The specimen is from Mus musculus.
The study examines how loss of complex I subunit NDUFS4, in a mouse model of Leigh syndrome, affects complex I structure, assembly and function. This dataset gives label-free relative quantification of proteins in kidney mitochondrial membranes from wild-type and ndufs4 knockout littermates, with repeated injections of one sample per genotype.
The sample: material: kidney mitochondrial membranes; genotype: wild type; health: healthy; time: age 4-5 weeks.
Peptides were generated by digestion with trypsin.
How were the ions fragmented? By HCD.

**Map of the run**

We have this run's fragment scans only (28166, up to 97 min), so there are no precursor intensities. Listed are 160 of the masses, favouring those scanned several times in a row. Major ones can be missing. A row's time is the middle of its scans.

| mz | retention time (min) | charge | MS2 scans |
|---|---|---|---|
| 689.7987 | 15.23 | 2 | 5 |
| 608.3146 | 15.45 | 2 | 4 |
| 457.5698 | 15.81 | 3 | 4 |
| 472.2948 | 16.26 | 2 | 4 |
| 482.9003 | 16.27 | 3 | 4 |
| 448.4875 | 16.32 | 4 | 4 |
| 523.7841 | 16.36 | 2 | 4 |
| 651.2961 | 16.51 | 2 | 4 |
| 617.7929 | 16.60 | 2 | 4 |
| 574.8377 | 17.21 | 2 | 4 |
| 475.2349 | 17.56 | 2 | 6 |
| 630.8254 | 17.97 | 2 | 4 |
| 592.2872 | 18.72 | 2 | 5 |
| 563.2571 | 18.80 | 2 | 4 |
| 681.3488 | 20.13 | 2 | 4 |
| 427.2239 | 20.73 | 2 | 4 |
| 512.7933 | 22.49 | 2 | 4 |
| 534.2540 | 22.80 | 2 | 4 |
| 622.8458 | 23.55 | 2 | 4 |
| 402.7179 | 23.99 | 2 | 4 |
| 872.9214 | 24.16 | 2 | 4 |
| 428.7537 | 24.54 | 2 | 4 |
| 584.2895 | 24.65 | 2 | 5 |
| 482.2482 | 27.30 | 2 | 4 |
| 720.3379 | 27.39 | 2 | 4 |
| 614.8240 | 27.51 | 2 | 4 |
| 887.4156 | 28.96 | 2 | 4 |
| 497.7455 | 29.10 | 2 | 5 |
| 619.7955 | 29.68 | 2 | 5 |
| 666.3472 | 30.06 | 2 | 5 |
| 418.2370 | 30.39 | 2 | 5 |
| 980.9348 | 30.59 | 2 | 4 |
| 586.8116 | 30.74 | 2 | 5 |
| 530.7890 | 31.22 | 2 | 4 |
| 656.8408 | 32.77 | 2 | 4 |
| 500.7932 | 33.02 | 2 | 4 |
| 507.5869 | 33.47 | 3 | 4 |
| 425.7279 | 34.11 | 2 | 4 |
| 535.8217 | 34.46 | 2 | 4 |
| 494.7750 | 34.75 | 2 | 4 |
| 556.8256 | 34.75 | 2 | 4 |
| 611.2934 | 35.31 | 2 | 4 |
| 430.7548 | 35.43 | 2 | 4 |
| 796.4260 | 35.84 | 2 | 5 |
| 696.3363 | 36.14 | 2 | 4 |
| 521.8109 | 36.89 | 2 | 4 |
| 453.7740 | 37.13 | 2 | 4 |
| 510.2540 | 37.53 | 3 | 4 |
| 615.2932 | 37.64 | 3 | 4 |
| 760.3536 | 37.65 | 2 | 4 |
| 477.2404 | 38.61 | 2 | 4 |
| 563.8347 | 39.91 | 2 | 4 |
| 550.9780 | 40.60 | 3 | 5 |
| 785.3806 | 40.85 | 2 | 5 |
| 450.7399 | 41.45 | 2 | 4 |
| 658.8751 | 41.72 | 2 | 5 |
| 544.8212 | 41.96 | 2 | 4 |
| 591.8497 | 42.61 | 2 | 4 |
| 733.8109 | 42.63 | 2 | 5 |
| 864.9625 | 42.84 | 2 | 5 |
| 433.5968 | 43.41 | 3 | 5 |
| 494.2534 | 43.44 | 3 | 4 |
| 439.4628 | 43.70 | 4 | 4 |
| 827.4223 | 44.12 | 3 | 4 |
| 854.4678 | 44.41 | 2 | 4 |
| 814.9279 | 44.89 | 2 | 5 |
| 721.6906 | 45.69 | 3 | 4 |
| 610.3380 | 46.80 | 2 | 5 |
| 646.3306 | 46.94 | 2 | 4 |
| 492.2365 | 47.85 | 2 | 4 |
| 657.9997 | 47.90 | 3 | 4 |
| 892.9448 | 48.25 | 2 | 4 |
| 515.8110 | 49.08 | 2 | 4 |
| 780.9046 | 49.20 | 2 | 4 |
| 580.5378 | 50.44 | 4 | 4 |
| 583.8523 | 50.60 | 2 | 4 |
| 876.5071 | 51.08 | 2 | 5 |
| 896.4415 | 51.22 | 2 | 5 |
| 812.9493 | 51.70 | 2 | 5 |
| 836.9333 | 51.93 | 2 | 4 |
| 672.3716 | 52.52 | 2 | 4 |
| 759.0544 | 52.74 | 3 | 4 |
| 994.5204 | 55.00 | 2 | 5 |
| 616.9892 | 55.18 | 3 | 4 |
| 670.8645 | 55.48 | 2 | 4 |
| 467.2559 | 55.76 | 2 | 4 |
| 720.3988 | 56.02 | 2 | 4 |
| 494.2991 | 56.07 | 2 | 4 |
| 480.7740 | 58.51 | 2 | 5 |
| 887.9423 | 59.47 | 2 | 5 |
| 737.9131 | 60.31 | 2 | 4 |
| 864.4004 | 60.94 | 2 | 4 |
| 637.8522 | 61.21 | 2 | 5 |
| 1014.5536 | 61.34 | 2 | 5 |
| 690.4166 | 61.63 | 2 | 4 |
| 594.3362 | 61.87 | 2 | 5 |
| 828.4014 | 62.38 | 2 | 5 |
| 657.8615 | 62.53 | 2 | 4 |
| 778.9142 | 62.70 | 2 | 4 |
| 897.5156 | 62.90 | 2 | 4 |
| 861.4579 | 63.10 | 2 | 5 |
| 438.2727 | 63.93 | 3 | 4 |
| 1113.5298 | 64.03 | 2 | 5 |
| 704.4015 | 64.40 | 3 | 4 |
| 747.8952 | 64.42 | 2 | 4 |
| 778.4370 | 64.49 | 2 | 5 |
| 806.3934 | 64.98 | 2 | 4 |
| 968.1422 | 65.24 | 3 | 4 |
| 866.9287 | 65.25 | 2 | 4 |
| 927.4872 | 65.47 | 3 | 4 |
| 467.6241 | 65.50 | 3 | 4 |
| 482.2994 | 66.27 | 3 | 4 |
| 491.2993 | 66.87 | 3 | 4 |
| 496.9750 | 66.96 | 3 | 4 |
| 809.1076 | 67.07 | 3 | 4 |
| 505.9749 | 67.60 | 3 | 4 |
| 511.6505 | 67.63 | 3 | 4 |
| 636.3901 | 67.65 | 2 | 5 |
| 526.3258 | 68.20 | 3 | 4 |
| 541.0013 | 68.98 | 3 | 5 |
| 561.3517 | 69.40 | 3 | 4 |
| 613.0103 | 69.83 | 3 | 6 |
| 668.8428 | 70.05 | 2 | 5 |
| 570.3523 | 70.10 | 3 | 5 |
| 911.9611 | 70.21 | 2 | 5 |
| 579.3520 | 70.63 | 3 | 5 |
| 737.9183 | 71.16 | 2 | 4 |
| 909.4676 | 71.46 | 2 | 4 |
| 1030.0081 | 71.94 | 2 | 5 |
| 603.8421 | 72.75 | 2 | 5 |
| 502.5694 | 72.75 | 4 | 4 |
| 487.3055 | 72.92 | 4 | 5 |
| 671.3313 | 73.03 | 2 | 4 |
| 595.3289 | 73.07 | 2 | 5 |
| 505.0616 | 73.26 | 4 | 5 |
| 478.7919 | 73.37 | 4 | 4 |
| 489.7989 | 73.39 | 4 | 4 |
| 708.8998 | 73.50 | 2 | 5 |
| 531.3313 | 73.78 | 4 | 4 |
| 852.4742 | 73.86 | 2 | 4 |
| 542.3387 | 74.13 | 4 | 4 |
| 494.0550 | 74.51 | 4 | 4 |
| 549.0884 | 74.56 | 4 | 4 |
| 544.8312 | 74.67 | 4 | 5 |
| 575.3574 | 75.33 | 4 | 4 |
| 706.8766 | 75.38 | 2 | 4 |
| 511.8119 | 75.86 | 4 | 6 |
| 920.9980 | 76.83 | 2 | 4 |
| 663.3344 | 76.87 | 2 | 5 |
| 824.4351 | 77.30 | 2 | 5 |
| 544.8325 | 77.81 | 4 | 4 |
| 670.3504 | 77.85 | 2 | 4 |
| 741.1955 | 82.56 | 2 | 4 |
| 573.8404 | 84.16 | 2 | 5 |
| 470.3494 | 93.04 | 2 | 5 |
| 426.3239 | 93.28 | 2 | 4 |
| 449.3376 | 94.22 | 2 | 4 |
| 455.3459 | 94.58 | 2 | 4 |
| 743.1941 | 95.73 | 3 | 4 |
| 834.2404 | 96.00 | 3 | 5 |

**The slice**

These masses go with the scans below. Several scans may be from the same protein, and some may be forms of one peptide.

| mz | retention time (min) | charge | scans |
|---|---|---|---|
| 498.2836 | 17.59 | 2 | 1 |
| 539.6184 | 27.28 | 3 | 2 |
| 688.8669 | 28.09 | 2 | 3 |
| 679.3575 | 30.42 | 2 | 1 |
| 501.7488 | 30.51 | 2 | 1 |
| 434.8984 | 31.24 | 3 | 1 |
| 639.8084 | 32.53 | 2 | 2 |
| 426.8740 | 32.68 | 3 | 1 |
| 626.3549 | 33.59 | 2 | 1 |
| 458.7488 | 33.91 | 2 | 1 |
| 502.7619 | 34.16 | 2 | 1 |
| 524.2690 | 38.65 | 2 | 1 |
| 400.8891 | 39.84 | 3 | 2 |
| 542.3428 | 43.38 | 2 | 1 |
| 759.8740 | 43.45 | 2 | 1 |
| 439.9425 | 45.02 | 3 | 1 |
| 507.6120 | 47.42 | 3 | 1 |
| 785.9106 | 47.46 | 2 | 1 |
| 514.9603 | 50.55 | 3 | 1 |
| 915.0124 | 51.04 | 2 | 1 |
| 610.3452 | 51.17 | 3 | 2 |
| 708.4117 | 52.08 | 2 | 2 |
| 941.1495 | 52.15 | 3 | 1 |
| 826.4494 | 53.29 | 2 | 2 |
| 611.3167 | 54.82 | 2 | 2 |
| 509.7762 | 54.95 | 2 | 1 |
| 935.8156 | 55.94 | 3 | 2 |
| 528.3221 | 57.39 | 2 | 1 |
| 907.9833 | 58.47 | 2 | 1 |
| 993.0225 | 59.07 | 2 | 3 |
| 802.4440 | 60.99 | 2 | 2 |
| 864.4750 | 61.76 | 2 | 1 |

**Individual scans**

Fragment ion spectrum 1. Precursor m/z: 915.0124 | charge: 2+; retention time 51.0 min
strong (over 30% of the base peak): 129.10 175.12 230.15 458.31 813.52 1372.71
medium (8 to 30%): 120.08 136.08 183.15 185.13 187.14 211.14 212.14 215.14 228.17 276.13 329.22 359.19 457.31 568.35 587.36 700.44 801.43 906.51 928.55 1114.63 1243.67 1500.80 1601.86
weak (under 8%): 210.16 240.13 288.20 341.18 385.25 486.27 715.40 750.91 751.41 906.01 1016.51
First choice: KVTKEEWDIIEGLIR (99%)
From: 2,4-dienoyl-CoA reductase [(3E)-enoyl-CoA-producing], mitochondrial (Decr1, Q9CQ62)
Peaks accounted for: y1 (175.12) | b2-H2O (210.16) | b2-NH3 (211.14) | int. TK-H2O (212.14) | b2 (228.17) | int. TK (230.15) | y2 (288.20) | b3 (329.22) | int. TKE-H2O (341.18) | int. TKE (359.19) | b4 (457.31) | y4 (458.31) | b5-H2O (568.35) | y5 (587.36) | y6 (700.44) | b6 (715.40) | y12^2 (750.91) | y12^2 13C (751.41) | y13^2 (801.43) | y7 (813.52) | parent-H2O^2 (906.01) | parent-NH3^2 (906.51) | y8 (928.55) | b8 (1016.51) | y9 (1114.63) | y10 (1243.67) | y11 (1372.71) | y12 (1500.80) | y13 (1601.86)

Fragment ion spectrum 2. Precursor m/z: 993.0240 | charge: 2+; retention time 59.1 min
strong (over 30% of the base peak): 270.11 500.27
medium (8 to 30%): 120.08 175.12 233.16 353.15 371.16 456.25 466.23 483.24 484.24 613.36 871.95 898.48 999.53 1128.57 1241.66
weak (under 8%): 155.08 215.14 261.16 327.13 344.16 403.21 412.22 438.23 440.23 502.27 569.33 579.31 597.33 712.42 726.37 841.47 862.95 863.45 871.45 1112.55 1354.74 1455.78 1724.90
First choice: IFPGDTILETGEVIPPMR (99%)
From: NADH dehydrogenase [ubiquinone] 1 beta subcomplex subunit 6 (Ndufb6, Q3UIU2)
Peaks accounted for: Imm-F (120.08) | int. PG (155.08) | y1 (175.12) | int. TI (215.14) | a2 (233.16) | b2 (261.16) | int. PGD (270.11) | int. PGDT (371.16) | y3 (403.21) | y4-NH3 (483.24) | int. PGDTI (484.24) | y4 (500.27) | int. PGDTIL (597.33) | y6 (712.42) | y7 (841.47) | y16^2 (862.95) | y16^2 13C (863.45) | y8 (898.48) | y9 (999.53) | y10 (1128.57) | y11 (1241.66) | y12 (1354.74) | y13 (1455.78) | y16 (1724.90)

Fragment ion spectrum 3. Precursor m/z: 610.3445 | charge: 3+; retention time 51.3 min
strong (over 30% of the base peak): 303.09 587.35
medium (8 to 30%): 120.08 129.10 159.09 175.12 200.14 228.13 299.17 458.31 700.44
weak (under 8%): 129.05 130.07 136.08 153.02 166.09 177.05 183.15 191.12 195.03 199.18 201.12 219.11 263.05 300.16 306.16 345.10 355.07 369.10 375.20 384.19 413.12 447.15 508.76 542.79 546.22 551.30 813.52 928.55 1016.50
Same neutral mass as scan 1, in a different charge state and at about the same time. The peaks in common include that scan's b8, y1, y4, y5, y6, y7 and y8.
First choice: KVTKEEWDIIEGLIR (90%)
From: 2,4-dienoyl-CoA reductase [(3E)-enoyl-CoA-producing], mitochondrial (Decr1, Q9CQ62)
Peaks accounted for: Imm-W (159.09) | y1 (175.12) | int. IEG (300.16) | y4 (458.31) | b8^2 (508.76) | y5 (587.35) | y6 (700.44) | y7 (813.52) | y8 (928.55) | b8 (1016.50)

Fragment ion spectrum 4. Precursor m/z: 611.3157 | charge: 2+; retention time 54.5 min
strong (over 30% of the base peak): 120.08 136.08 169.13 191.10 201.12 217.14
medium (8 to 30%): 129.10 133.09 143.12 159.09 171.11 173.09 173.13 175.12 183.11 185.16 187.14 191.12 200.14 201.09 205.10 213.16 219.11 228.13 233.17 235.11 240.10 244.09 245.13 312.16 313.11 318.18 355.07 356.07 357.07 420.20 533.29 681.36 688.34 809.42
First choice: LMNESLMLVTA (60%) / anything else (40%)
From: Fumarate hydratase, mitochondrial (Fh, P97807), if the peptide is right
Peaks accounted for: y2-H2O (173.09) | y2 (191.10) | a2 (217.14) | b2 (245.13) | b6 (688.34)

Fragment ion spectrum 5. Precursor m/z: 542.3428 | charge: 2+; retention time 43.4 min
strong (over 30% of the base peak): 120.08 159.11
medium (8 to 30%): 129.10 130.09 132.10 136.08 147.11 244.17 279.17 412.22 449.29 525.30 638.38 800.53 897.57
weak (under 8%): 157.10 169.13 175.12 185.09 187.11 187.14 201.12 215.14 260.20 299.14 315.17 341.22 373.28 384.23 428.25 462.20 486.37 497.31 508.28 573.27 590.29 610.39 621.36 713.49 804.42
First choice: SVPSNLLLLK (99%)
From: Quinone oxidoreductase-like protein 2 (Cryzl2, Q3UNZ8)
Peaks accounted for: y1-H2O (129.10) | y1-NH3 (130.09) | y1 (147.11) | a2 (159.11) | b2 (187.11) | y2 (260.20) | int. PSN (299.14) | int. SNL (315.17) | int. NLL (341.22) | y3 (373.28) | int. PSNL (412.22) | int. SNLL (428.25) | y8^2 (449.29) | y4 (486.37) | int. PSNLL (525.30) | int. PSNLLL (638.38) | y6 (713.49) | y7 (800.53) | y8 (897.57)

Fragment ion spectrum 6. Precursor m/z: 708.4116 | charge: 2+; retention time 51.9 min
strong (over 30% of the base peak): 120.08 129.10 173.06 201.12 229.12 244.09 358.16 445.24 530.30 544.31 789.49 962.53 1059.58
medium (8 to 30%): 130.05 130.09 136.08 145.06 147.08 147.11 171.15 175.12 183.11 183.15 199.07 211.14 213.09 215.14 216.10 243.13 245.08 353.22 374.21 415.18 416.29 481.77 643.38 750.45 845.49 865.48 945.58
First choice: LDELGVPLYAVVK (99%)
From: Peroxiredoxin-like 2A (Prxl2a, Q9CYH2)
Peaks accounted for: y1-H2O (129.10) | y1-NH3 (130.09) | Imm-Y (136.08) | y1 (147.11) | a2 (201.12) | b2 (229.12) | b3 (358.16) | int. PLY (374.21) | int. DELG (415.18) | y4 (416.29) | int. PLYA (445.24) | int. PLYAV (544.31) | int. PLYAVV (643.38) | y7 (789.49) | y9 (945.58)

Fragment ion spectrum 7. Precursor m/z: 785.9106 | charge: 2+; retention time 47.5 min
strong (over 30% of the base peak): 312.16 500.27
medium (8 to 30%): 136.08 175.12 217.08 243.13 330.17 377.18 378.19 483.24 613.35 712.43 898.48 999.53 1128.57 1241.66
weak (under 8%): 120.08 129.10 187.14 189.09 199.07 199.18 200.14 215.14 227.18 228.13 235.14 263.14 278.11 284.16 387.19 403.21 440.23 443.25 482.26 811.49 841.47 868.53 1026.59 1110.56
Compared with scan 2, this peptide measures about 414.23 Da lighter. Shared peaks include that scan's y1, y3, y4, y8, y9, y10 and y11.
First choice: DTILETGEVIPPMR (99%)
From: NADH dehydrogenase [ubiquinone] 1 beta subcomplex subunit 6 (Ndufb6, Q3UIU2)
Peaks accounted for: y1 (175.12) | int. TI-CO (187.14) | a2 (189.09) | b2-H2O (199.07) | int. IL-CO (199.18) | int. TI (215.14) | b2 (217.08) | int. IL (227.18) | int. LE (243.13) | b3-H2O (312.16) | b3 (330.17) | int. TGEV (387.19) | y3 (403.21) | b4 (443.25) | y4-H2O (482.26) | y4-NH3 (483.24) | y4 (500.27) | y5 (613.35) | y8 (898.48) | y9 (999.53) | y10-H2O (1110.56) | y10 (1128.57) | y11 (1241.66)

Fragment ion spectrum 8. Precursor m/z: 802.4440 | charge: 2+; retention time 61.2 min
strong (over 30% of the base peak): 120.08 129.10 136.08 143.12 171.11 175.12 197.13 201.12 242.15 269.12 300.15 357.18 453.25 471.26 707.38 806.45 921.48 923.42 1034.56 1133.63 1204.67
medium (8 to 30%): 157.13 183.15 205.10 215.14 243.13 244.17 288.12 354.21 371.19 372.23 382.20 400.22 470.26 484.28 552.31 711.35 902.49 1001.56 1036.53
First choice: GATGLAVIDVATNVFR (90%)
From: Quinone oxidoreductase-like protein 2 (Cryzl2, Q3UNZ8)
Peaks accounted for: Imm-F (120.08) | int. GL-CO (143.12) | int. GL (171.11) | y1 (175.12) | int. GLA (242.15) | b4-H2O (269.12) | a5 (372.23) | b5-H2O (382.20) | b5 (400.22) | b6-H2O (453.25) | b6 (471.26) | b7-H2O (552.31) | y6 (707.38) | y7 (806.45) | y8 (921.48) | y9 (1034.56) | y10 (1133.63) | y11 (1204.67)

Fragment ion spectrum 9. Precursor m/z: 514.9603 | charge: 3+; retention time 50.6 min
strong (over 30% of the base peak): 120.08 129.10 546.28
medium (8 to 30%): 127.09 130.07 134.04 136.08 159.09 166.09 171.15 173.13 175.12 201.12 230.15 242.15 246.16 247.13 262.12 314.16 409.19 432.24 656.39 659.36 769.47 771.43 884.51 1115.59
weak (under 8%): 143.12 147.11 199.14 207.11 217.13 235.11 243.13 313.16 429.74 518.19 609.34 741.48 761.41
First choice: VVTKLDDLINWAR (99%)
From: NADH dehydrogenase [ubiquinone] iron-sulfur protein 7, mitochondrial (Ndufs7, Q9DC70)
Peaks accounted for: Imm-W (159.09) | a2 (171.15) | y1 (175.12) | b2 (199.14) | y2 (246.16) | y3 (432.24) | y4 (546.28) | b6 (656.39) | y5 (659.36) | b7 (771.43) | b8 (884.51) | y9 (1115.59)

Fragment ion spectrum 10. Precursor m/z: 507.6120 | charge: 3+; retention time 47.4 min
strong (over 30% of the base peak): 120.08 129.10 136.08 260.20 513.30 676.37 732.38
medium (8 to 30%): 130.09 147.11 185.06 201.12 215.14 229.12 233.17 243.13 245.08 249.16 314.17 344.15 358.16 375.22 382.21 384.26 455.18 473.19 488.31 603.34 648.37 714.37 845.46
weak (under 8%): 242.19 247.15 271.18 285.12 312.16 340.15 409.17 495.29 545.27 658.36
First choice: KAALEYLEDIDLK (99%)
From: Peroxiredoxin-like 2A (Prxl2a, Q9CYH2)
Peaks accounted for: y1-H2O (129.10) | y1-NH3 (130.09) | Imm-Y (136.08) | y1 (147.11) | int. DI-CO (201.12) | int. LE-CO (215.14) | int. DI (229.12) | y2-H2O (242.19) | int. LE (243.13) | int. ED (245.08) | y2 (260.20) | b3 (271.18) | int. ALE (314.17) | int. LED-H2O (340.15) | int. DID (344.15) | int. LED (358.16) | y3 (375.22) | b4 (384.26) | int. EDID (473.19) | y4 (488.31) | b5-H2O (495.29) | b5 (513.30) | y5 (603.34) | a6 (648.37) | b6-H2O (658.36) | b6 (676.37) | y6-H2O (714.37) | y6 (732.38) | y7 (845.46)

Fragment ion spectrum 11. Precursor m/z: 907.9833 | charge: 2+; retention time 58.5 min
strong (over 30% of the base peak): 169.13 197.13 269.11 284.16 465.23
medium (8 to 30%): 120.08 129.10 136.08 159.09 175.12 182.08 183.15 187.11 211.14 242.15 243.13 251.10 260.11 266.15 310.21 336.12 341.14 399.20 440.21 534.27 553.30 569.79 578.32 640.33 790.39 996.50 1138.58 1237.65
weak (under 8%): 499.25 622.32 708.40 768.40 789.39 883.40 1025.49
First choice: IPENVSLQDAAVLPVSY (99%)
From: Quinone oxidoreductase-like protein 2 (Cryzl2, Q3UNZ8)
Peaks accounted for: Imm-Y (136.08) | y1 (182.08) | a2 (183.15) | b2 (211.14) | int. AAV (242.15) | y2-H2O (251.10) | int. PVS-H2O (266.15) | y2 (269.11) | int. PVS (284.16) | int. VLP (310.21) | int. PEN (341.14) | int. PENV (440.21) | y4 (465.23) | b5 (553.30) | y5 (578.32) | b6-H2O (622.32) | b6 (640.33) | b9 (996.50) | b11 (1138.58) | b12 (1237.65)

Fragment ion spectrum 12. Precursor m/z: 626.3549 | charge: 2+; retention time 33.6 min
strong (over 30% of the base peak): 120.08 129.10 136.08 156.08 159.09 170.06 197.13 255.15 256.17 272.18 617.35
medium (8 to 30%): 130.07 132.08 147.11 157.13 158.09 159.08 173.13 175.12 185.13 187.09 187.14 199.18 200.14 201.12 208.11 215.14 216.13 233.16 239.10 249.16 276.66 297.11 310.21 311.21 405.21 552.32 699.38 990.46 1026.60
First choice: QPLTIQEVAPR (55%) / anything else (45%)
From: Quinone oxidoreductase-like protein 2 (Cryzl2, Q3UNZ8), if the peptide is right
Peaks accounted for: y1-NH3 (158.09) | y1 (175.12) | b2-H2O (208.11) | y2-NH3 (255.15) | y2 (272.18) | parent-H2O^2 (617.35) | y6 (699.38) | y9 (1026.60)

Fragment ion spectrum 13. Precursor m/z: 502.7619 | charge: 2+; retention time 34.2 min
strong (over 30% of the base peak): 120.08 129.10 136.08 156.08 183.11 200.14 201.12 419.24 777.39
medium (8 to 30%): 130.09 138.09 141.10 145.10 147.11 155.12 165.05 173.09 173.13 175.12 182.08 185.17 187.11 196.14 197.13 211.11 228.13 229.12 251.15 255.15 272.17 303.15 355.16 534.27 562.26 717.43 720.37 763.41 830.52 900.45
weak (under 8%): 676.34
First choice: NLGSVDFPR (99%)
From: N-acyl-aromatic-L-amino acid amidohydrolase (carboxylate-forming) (Acy3, Q91XE4)
Peaks accounted for: Imm-F (120.08) | y1 (175.12) | int. SV (187.11) | a2 (200.14) | b2-NH3 (211.11) | b2 (228.13) | y2-NH3 (255.15) | y2 (272.17) | b4-NH3 (355.16) | y3 (419.24) | y4 (534.27) | y6 (720.37) | y7 (777.39)

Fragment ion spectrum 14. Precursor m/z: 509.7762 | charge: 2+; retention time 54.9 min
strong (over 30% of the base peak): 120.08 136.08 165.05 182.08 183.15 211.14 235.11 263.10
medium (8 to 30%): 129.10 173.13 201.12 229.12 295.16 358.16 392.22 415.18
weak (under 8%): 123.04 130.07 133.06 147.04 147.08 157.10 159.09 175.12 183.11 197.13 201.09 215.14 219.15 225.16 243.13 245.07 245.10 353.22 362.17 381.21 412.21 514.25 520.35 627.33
Against scan 6, the neutral mass is about 397.27 Da lighter. The peaks in common include that scan's b2 and b3. Moved by the same mass: scan 6's y7 to 392.22 (y3 here).
First choice: LDELGVPLY (99%)
From: Peroxiredoxin-like 2A (Prxl2a, Q9CYH2)
Peaks accounted for: Imm-Y (136.08) | y1 (182.08) | a2 (201.12) | b2 (229.12) | y2 (295.16) | b3 (358.16) | y3 (392.22) | int. DELG (415.18) | b6 (627.33)

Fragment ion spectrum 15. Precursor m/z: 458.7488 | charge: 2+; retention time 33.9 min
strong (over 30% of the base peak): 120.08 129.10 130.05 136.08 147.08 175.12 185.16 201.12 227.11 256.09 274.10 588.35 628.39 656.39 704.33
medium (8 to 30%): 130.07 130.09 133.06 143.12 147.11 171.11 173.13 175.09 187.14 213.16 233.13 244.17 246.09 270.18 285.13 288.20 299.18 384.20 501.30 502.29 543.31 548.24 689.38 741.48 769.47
First choice: VIGVSSFHA (98%)
From: Quinone oxidoreductase-like protein 2 (Cryzl2, Q3UNZ8)
Peaks accounted for: Imm-F (120.08) | a2 (185.16) | b2 (213.16) | y2 (227.11) | b3 (270.18) | b6 (543.31) | y5 (548.24) | y7 (704.33)

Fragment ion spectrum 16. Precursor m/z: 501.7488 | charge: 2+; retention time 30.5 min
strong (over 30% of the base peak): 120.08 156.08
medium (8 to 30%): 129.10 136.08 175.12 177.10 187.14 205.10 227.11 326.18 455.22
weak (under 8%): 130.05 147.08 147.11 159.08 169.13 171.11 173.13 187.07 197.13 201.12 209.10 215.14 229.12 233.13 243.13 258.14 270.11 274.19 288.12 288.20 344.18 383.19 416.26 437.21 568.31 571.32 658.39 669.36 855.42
First choice: FGETLEVAH (99%)
From: 3-oxoacyl-[acyl-carrier-protein] reductase (Cbr4, Q91VT4)
Peaks accounted for: Imm-F (120.08) | y1 (156.08) | int. GE-CO (159.08) | int. VA (171.11) | a2 (177.10) | int. GE (187.07) | int. TL-CO (187.14) | int. TL-H2O (197.13) | int. EV-CO (201.12) | b2 (205.10) | y2-H2O (209.10) | int. TL (215.14) | y2 (227.11) | int. EV (229.12) | int. LE (243.13) | int. GET-H2O (270.11) | int. GET (288.12) | y3 (326.18) | int. ETL (344.18) | y4-H2O (437.21) | y4 (455.22) | y5 (568.31) | y6 (669.36) | y8 (855.42)

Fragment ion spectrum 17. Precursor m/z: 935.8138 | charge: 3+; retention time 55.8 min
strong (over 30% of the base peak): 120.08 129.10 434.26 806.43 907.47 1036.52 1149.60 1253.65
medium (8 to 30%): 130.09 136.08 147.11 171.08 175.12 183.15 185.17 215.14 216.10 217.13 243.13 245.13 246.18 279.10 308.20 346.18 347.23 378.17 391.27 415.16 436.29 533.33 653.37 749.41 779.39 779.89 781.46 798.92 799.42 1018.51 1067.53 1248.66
First choice: KPPLPFTPGMEFSGAVLETGTDVSTVK (99%)
From: Quinone oxidoreductase-like protein 2 (Cryzl2, Q3UNZ8)
Peaks accounted for: Imm-F (120.08) | y1-H2O (129.10) | y1-NH3 (130.09) | y1 (147.11) | int. LE-CO (215.14) | int. SGA (216.10) | int. PF-CO (217.13) | int. LE (243.13) | int. PF (245.13) | y2 (246.18) | int. PPL (308.20) | int. PFT (346.18) | y3 (347.23) | int. PGME (415.16) | y4 (434.26) | b4 (436.29) | y5 (533.33) | int. PPLPFT (653.37) | y7 (749.41) | b15^2 (779.39) | b15^2 13C (779.89) | b7 (781.46) | y8 (806.43) | y9 (907.47) | y10-H2O (1018.51) | y10 (1036.52) | y11 (1149.60) | y12 (1248.66)

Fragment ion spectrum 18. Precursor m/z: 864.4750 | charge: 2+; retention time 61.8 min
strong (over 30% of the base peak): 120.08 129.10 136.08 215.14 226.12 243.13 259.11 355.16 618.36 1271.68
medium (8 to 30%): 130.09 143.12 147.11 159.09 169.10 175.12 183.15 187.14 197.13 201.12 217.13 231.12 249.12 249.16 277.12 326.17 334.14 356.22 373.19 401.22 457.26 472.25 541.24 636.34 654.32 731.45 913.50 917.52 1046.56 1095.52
First choice: LELTPQEWLPGAFVK (99%)
From: Pyridine nucleotide-disulfide oxidoreductase domain-containing protein 2 (Pyroxd2, Q3U4I7)
Peaks accounted for: Imm-F (120.08) | y1-H2O (129.10) | y1-NH3 (130.09) | y1 (147.11) | Imm-W (159.09) | a2 (215.14) | int. PQ (226.12) | b2 (243.13) | int. PQE (355.16) | b3 (356.22) | int. PGAF (373.19) | b4 (457.26) | int. PGAFV (472.25) | int. PQEW (541.24) | y6 (618.36) | y11^2 (636.34) | int. PQEWL (654.32) | y7 (731.45) | y8 (917.52) | y9 (1046.56) | y11 (1271.68)

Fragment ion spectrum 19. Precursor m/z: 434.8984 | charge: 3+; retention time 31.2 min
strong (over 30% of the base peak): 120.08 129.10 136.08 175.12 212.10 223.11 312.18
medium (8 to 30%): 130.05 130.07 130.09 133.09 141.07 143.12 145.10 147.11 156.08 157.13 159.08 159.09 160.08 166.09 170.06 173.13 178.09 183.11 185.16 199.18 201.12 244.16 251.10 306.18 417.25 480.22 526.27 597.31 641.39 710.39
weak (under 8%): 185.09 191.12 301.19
First choice: SYGTAILAVDHR (99%)
From: Quinone oxidoreductase-like protein 2 (Cryzl2, Q3UNZ8)
Peaks accounted for: Imm-Y (136.08) | int. GT-H2O (141.07) | int. GT (159.08) | y1 (175.12) | a2 (223.11) | b2 (251.10) | y2 (312.18) | y4 (526.27) | y5 (597.31) | y6 (710.39)

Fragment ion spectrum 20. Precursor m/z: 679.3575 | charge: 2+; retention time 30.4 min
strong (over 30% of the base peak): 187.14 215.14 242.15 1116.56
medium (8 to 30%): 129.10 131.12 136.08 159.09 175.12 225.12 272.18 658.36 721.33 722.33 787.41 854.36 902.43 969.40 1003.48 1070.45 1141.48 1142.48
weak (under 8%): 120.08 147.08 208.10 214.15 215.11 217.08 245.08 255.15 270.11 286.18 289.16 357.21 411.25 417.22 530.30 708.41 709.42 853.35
First choice: LQLTDEQLQNR (99%)
From: von Willebrand factor A domain-containing protein 8 (Vwa8, Q8CC88)
Peaks accounted for: y1 (175.12) | a2 (214.15) | b2-NH3 (225.12) | b2 (242.15) | y2 (289.16) | y3 (417.22) | y4 (530.30) | y5 (658.36) | y6 (787.41) | y7 (902.43) | y8 (1003.48) | y9 (1116.56)

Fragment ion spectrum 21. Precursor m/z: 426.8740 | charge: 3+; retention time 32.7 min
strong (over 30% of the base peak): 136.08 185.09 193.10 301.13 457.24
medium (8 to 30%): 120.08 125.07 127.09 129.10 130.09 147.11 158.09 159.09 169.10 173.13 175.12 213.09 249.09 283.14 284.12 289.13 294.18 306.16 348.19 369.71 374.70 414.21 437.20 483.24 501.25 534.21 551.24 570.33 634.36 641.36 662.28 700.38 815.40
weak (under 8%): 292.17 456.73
First choice: YHISVQNMMR (99%)
From: ATP synthase peripheral stalk subunit b, mitochondrial (Atp5pb, Q9CQQ7)
Peaks accounted for: Imm-Y (136.08) | y1-NH3 (158.09) | y1 (175.12) | y2-NH3 (289.13) | b2 (301.13) | y2 (306.16) | b3 (414.21) | y3 (437.20) | b4-H2O (483.24) | b4 (501.25) | y4-NH3 (534.21) | y4 (551.24) | y5-NH3 (662.28)

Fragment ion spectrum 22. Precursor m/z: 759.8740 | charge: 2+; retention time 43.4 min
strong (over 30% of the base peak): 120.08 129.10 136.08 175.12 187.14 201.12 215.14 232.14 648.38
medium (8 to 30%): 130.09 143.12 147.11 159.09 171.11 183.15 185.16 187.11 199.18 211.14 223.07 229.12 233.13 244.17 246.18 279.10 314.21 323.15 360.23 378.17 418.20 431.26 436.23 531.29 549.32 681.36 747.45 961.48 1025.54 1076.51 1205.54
First choice: TLVEN(deam)GEMILADGR (99%)
From: von Willebrand factor A domain-containing protein 8 (Vwa8, Q8CC88)
Peaks accounted for: y1 (175.12) | a2 (187.14) | b2 (215.14) | y2 (232.14) | b3 (314.21) | y4 (418.20) | y5 (531.29) | y9 (961.48) | y10 (1076.51) | y11 (1205.54)

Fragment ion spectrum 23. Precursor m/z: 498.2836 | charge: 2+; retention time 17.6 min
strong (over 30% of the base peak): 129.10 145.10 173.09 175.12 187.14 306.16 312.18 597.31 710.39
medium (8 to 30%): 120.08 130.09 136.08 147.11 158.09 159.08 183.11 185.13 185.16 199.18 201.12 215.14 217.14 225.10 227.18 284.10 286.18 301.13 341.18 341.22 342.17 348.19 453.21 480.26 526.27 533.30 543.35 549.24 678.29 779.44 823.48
Compared with scan 19, this peptide measures about 307.12 Da lighter. The peaks in common include scan 19's y1, y2, y4, y5 and y6.
First choice: TAILAVDHR (99%)
From: Quinone oxidoreductase-like protein 2 (Cryzl2, Q3UNZ8)
Peaks accounted for: a2 (145.10) | y1-NH3 (158.09) | b2 (173.09) | y1 (175.12) | int. AI (185.13) | int. IL-CO (199.18) | int. IL (227.18) | b3 (286.18) | y2 (312.18) | y4 (526.27) | y5 (597.31) | y6 (710.39) | y7 (823.48)

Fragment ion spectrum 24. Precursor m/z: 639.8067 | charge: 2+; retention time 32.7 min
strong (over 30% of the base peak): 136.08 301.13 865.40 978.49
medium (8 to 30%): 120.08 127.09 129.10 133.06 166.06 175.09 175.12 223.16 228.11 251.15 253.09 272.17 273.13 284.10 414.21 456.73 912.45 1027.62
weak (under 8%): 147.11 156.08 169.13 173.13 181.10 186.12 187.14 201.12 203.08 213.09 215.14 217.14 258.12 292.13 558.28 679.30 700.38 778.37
The same neutral mass as scan 21, at another charge and at about the same time. Recurring here: scan 21's b2, b3 and y1.
First choice: YHISVQNMMR (99%)
From: ATP synthase peripheral stalk subunit b, mitochondrial (Atp5pb, Q9CQQ7)
Peaks accounted for: Imm-Y (136.08) | int. IS-CO (173.13) | y1 (175.12) | int. IS (201.12) | int. HI-CO (223.16) | int. HI (251.15) | a2 (273.13) | b2 (301.13) | b3 (414.21) | y9^2 (558.28) | y5 (679.30) | y6 (778.37) | y7 (865.40) | y8 (978.49)

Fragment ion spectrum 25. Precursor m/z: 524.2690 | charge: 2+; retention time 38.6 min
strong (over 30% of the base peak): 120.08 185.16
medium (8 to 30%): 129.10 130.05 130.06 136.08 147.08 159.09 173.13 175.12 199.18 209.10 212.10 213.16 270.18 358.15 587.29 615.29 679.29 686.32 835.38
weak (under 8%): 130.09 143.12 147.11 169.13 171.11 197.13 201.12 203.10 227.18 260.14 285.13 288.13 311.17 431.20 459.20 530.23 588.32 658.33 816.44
Against scan 15, the neutral mass is about 131.04 Da heavier. The peaks in common include that scan's b2 and b3. Shifted by that mass: scan 15's y2 to 358.15 (y3 here), y5 to 679.29 (y6 here), y7 to 835.38 (y8 here).
First choice: VIGVSSFHAM (55%) / anything else (45%)
From: Quinone oxidoreductase-like protein 2 (Cryzl2, Q3UNZ8), if the peptide is right
Peaks accounted for: Imm-F (120.08) | int. IG-CO (143.12) | int. IG (171.11) | a2 (185.16) | int. HA (209.10) | b2 (213.16) | b3 (270.18) | int. FH (285.13) | y3 (358.15) | int. SSFH (459.20) | y6 (679.29) | y8 (835.38)

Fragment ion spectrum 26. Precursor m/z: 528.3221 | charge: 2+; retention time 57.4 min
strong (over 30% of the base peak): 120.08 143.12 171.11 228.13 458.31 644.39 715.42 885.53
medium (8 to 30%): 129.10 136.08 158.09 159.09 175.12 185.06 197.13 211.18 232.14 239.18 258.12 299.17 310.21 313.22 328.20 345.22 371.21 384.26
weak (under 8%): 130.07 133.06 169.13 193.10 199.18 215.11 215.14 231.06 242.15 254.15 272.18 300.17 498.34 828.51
First choice: GLGLAWIIGR (99%)
From: Glutathione S-transferase 3, mitochondrial (Mgst3, Q9CPU4)
Peaks accounted for: a2 (143.12) | y1-NH3 (158.09) | Imm-W (159.09) | b2 (171.11) | y1 (175.12) | y2-NH3 (215.11) | b3 (228.13) | y2 (232.14) | int. GLA (242.15) | int. AW (258.12) | int. WI-CO (272.18) | int. WI (300.17) | y3-NH3 (328.20) | y3 (345.22) | int. LAW (371.21) | y4 (458.31) | y5 (644.39) | y6 (715.42) | y7 (828.51) | y8 (885.53)

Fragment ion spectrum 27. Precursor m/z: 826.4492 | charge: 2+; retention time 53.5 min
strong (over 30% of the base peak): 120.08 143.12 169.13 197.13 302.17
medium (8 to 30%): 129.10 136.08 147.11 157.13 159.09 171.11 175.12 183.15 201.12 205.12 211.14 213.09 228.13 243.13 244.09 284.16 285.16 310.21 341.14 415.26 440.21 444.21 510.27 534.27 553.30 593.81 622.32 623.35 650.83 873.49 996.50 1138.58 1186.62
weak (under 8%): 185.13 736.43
Relative to scan 11, the neutral mass is about 163.07 Da lighter. The peaks in common include scan 11's b2, b5, b9 and b11. Shifted by that mass: that scan's y4 to 302.17 (y3 here), y5 to 415.26 (y4 here).
First choice: IPENVSLQDAAVLPVS (90%)
From: Quinone oxidoreductase-like protein 2 (Cryzl2, Q3UNZ8)
Peaks accounted for: a2 (183.15) | y2 (205.12) | b2 (211.14) | y3-H2O (284.16) | y3 (302.17) | int. VLP (310.21) | int. PEN (341.14) | y4 (415.26) | int. PENV (440.21) | int. SLQD (444.21) | b5 (553.30) | b6-H2O (622.32) | b9 (996.50) | b11 (1138.58)

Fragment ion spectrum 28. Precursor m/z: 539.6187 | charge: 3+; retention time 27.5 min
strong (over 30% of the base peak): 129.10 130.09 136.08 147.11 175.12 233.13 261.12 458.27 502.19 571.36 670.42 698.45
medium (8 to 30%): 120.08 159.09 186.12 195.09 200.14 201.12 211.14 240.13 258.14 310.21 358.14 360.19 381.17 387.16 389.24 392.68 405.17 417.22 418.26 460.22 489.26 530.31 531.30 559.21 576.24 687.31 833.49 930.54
First choice: EKLQLTDEQLQNR at M+2 (40%) / EKLQ(deam)LTDEQLQNR at M+1 (10%) / anything else (50%)
From: von Willebrand factor A domain-containing protein 8 (Vwa8, Q8CC88), if the peptide is right
Fragments explained for the first candidate: y1 (175.12) | b2-H2O (240.13) | b2 (258.14) | y3 (417.22) | y4 (530.31)

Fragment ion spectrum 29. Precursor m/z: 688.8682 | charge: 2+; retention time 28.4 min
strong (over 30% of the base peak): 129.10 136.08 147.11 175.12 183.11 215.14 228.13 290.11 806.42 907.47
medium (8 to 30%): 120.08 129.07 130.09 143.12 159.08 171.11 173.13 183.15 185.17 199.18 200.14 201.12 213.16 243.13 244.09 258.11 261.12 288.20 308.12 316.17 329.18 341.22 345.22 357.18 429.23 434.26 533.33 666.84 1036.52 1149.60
Against scan 17, the neutral mass is about 1428.70 Da lighter. Shared peaks include scan 17's y1, y4, y5, y8, y9, y10 and y11.
First choice: GAVLETGTDVSTVK (99%)
From: Quinone oxidoreductase-like protein 2 (Cryzl2, Q3UNZ8)
Peaks accounted for: b2 (129.07) | y1-H2O (129.10) | y1-NH3 (130.09) | y1 (147.11) | a3 (200.14) | b3 (228.13) | b4 (341.22) | y4 (434.26) | y5 (533.33) | y8 (806.42) | y9 (907.47) | y10 (1036.52) | y11 (1149.60)

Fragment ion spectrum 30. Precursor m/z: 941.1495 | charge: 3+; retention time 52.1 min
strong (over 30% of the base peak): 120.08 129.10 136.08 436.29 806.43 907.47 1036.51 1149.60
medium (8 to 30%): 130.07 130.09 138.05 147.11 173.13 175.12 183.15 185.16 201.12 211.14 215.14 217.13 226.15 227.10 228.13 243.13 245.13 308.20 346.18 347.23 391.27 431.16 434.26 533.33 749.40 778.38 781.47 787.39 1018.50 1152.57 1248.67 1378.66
Against scan 17, this peptide measures about 16.01 Da heavier. The peaks in common include that scan's y4, y5, y7, y8, y9, y10, y11 and y12. Shifted by that mass, divided by the ion's charge: scan 17's b15^2 to 787.39.
First choice: KPPLPFTPGM(ox)EFSGAVLETGTDVSTVK (98%)
From: Quinone oxidoreductase-like protein 2 (Cryzl2, Q3UNZ8)
Peaks accounted for: Imm-F (120.08) | y1-H2O (129.10) | y1-NH3 (130.09) | y1 (147.11) | int. TV-CO (173.13) | int. PL-CO (183.15) | int. TV (201.12) | int. PL (211.14) | int. LE-CO (215.14) | int. PF-CO (217.13) | b2 (226.15) | int. GAV (228.13) | int. LE (243.13) | int. PF (245.13) | int. PPL (308.20) | int. PFT (346.18) | y3 (347.23) | int. PGM(ox)E (431.16) | y4 (434.26) | b4 (436.29) | y5 (533.33) | y7 (749.40) | b15-H2O^2 (778.38) | b7 (781.47) | b15^2 (787.39) | y8 (806.43) | y9 (907.47) | y10-H2O (1018.50) | y10 (1036.51) | y11 (1149.60) | y12 (1248.67)

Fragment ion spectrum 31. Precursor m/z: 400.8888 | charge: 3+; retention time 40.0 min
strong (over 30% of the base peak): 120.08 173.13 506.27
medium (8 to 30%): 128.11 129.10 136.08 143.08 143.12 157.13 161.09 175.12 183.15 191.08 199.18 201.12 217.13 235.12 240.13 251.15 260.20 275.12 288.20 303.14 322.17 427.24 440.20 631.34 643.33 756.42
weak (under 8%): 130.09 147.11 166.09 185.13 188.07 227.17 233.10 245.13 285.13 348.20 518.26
First choice: SIFPIHPSFR (99%)
From: von Willebrand factor A domain-containing protein 8 (Vwa8, Q8CC88)
Peaks accounted for: Imm-F (120.08) | a2 (173.13) | y1 (175.12) | b2 (201.12) | int. HP (235.12) | y4-NH3^2 (245.13) | int. IH (251.15) | y5^2 (322.17) | int. PIH (348.20) | y7^2 (427.24) | y4 (506.27) | y5 (643.33) | y6 (756.42)

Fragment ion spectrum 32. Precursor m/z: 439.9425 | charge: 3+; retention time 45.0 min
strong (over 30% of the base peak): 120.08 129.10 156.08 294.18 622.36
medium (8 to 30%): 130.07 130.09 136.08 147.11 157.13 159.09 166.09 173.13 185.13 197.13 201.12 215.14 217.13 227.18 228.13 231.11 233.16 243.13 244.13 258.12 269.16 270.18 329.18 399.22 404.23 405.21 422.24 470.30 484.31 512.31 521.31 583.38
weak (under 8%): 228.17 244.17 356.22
First choice: VKLEILTVQFK (99%)
From: Beta-1,3-galactosyl-O-glycosyl-glycoprotein beta-1,6-N-acetylglucosaminyltransferase (Gcnt1, Q09324)
Peaks accounted for: Imm-F (120.08) | y1-H2O (129.10) | y1-NH3 (130.09) | y1 (147.11) | b2 (228.17) | y2 (294.18) | int. TVQ (329.18) | int. LEI (356.22) | y3-H2O (404.23) | y3-NH3 (405.21) | y3 (422.24) | b4 (470.30) | int. KLEI (484.31) | y4 (521.31) | b5 (583.38) | y5 (622.36)

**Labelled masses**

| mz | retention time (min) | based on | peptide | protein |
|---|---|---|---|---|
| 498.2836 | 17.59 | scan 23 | TAILAVDHR | Cryzl2 |
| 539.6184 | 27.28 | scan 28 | EKLQLTDEQLQNR at M+2 (only a guess) | Vwa8, if the peptide is right |
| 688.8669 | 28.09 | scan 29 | GAVLETGTDVSTVK | Cryzl2 |
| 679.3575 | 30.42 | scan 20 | LQLTDEQLQNR | Vwa8 |
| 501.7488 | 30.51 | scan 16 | FGETLEVAH | Cbr4 |
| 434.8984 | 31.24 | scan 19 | SYGTAILAVDHR | Cryzl2 |
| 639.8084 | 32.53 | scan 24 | YHISVQNMMR | Atp5pb |
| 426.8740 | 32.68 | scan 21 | YHISVQNMMR | Atp5pb |
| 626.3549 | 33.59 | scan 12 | QPLTIQEVAPR (uncertain) | Cryzl2, if the peptide is right |
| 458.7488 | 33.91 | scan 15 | VIGVSSFHA | Cryzl2 |
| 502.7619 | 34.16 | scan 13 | NLGSVDFPR | Acy3 |
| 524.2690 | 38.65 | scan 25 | VIGVSSFHAM (uncertain) | Cryzl2, if the peptide is right |
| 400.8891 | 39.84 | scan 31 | SIFPIHPSFR | Vwa8 |
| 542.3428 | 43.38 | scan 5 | SVPSNLLLLK | Cryzl2 |
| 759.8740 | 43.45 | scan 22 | TLVEN(deam)GEMILADGR | Vwa8 |
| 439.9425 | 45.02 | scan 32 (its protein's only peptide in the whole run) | VKLEILTVQFK | Gcnt1 (rests on one peptide) |
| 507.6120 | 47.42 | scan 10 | KAALEYLEDIDLK | Prxl2a |
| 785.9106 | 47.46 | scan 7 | DTILETGEVIPPMR | Ndufb6 |
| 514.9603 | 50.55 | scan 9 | VVTKLDDLINWAR | Ndufs7 |
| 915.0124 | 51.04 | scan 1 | KVTKEEWDIIEGLIR | Decr1 |
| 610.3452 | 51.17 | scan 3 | KVTKEEWDIIEGLIR | Decr1 |
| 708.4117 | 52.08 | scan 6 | LDELGVPLYAVVK | Prxl2a |
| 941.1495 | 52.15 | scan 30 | KPPLPFTPGM(ox)EFSGAVLETGTDVSTVK | Cryzl2 |
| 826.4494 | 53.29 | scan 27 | IPENVSLQDAAVLPVS | Cryzl2 |
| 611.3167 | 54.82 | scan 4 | LMNESLMLVTA (uncertain) | Fh, if the peptide is right |
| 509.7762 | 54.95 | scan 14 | LDELGVPLY | Prxl2a |
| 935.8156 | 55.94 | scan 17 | KPPLPFTPGMEFSGAVLETGTDVSTVK | Cryzl2 |
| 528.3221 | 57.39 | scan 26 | GLGLAWIIGR | Mgst3 |
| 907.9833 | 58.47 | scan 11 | IPENVSLQDAAVLPVSY | Cryzl2 |
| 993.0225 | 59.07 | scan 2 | IFPGDTILETGEVIPPMR | Ndufb6 |
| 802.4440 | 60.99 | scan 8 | GATGLAVIDVATNVFR | Cryzl2 |
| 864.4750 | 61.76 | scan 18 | LELTPQEWLPGAFVK | Pyroxd2 |

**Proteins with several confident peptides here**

- Scans 2 and 7: 2 peptides of NADH dehydrogenase [ubiquinone] 1 beta subcomplex subunit 6 (Ndufb6, Q3UIU2). These scans cover residues 104-121 of its 128 residues.
- Scans 5, 8, 11, 15, 17, 19, 23, 27, 29 and 30: 9 peptides of Quinone oxidoreductase-like protein 2 (Cryzl2, Q3UNZ8). These scans cover residues 78-104, 109-117, 132-158, 174-189 and 271-280 of its 350 residues. Scans 12 and 25 may belong here too.
- Scans 6, 10 and 14: 3 peptides of Peroxiredoxin-like 2A (Prxl2a, Q9CYH2). These scans cover residues 32-44 and 91-103 of its 218 residues.
- Scans 20, 22 and 31: 3 peptides of von Willebrand factor A domain-containing protein 8 (Vwa8, Q8CC88). These scans cover residues 556-576 and 861-874 of its 1905 residues. Scan 28 may belong here too.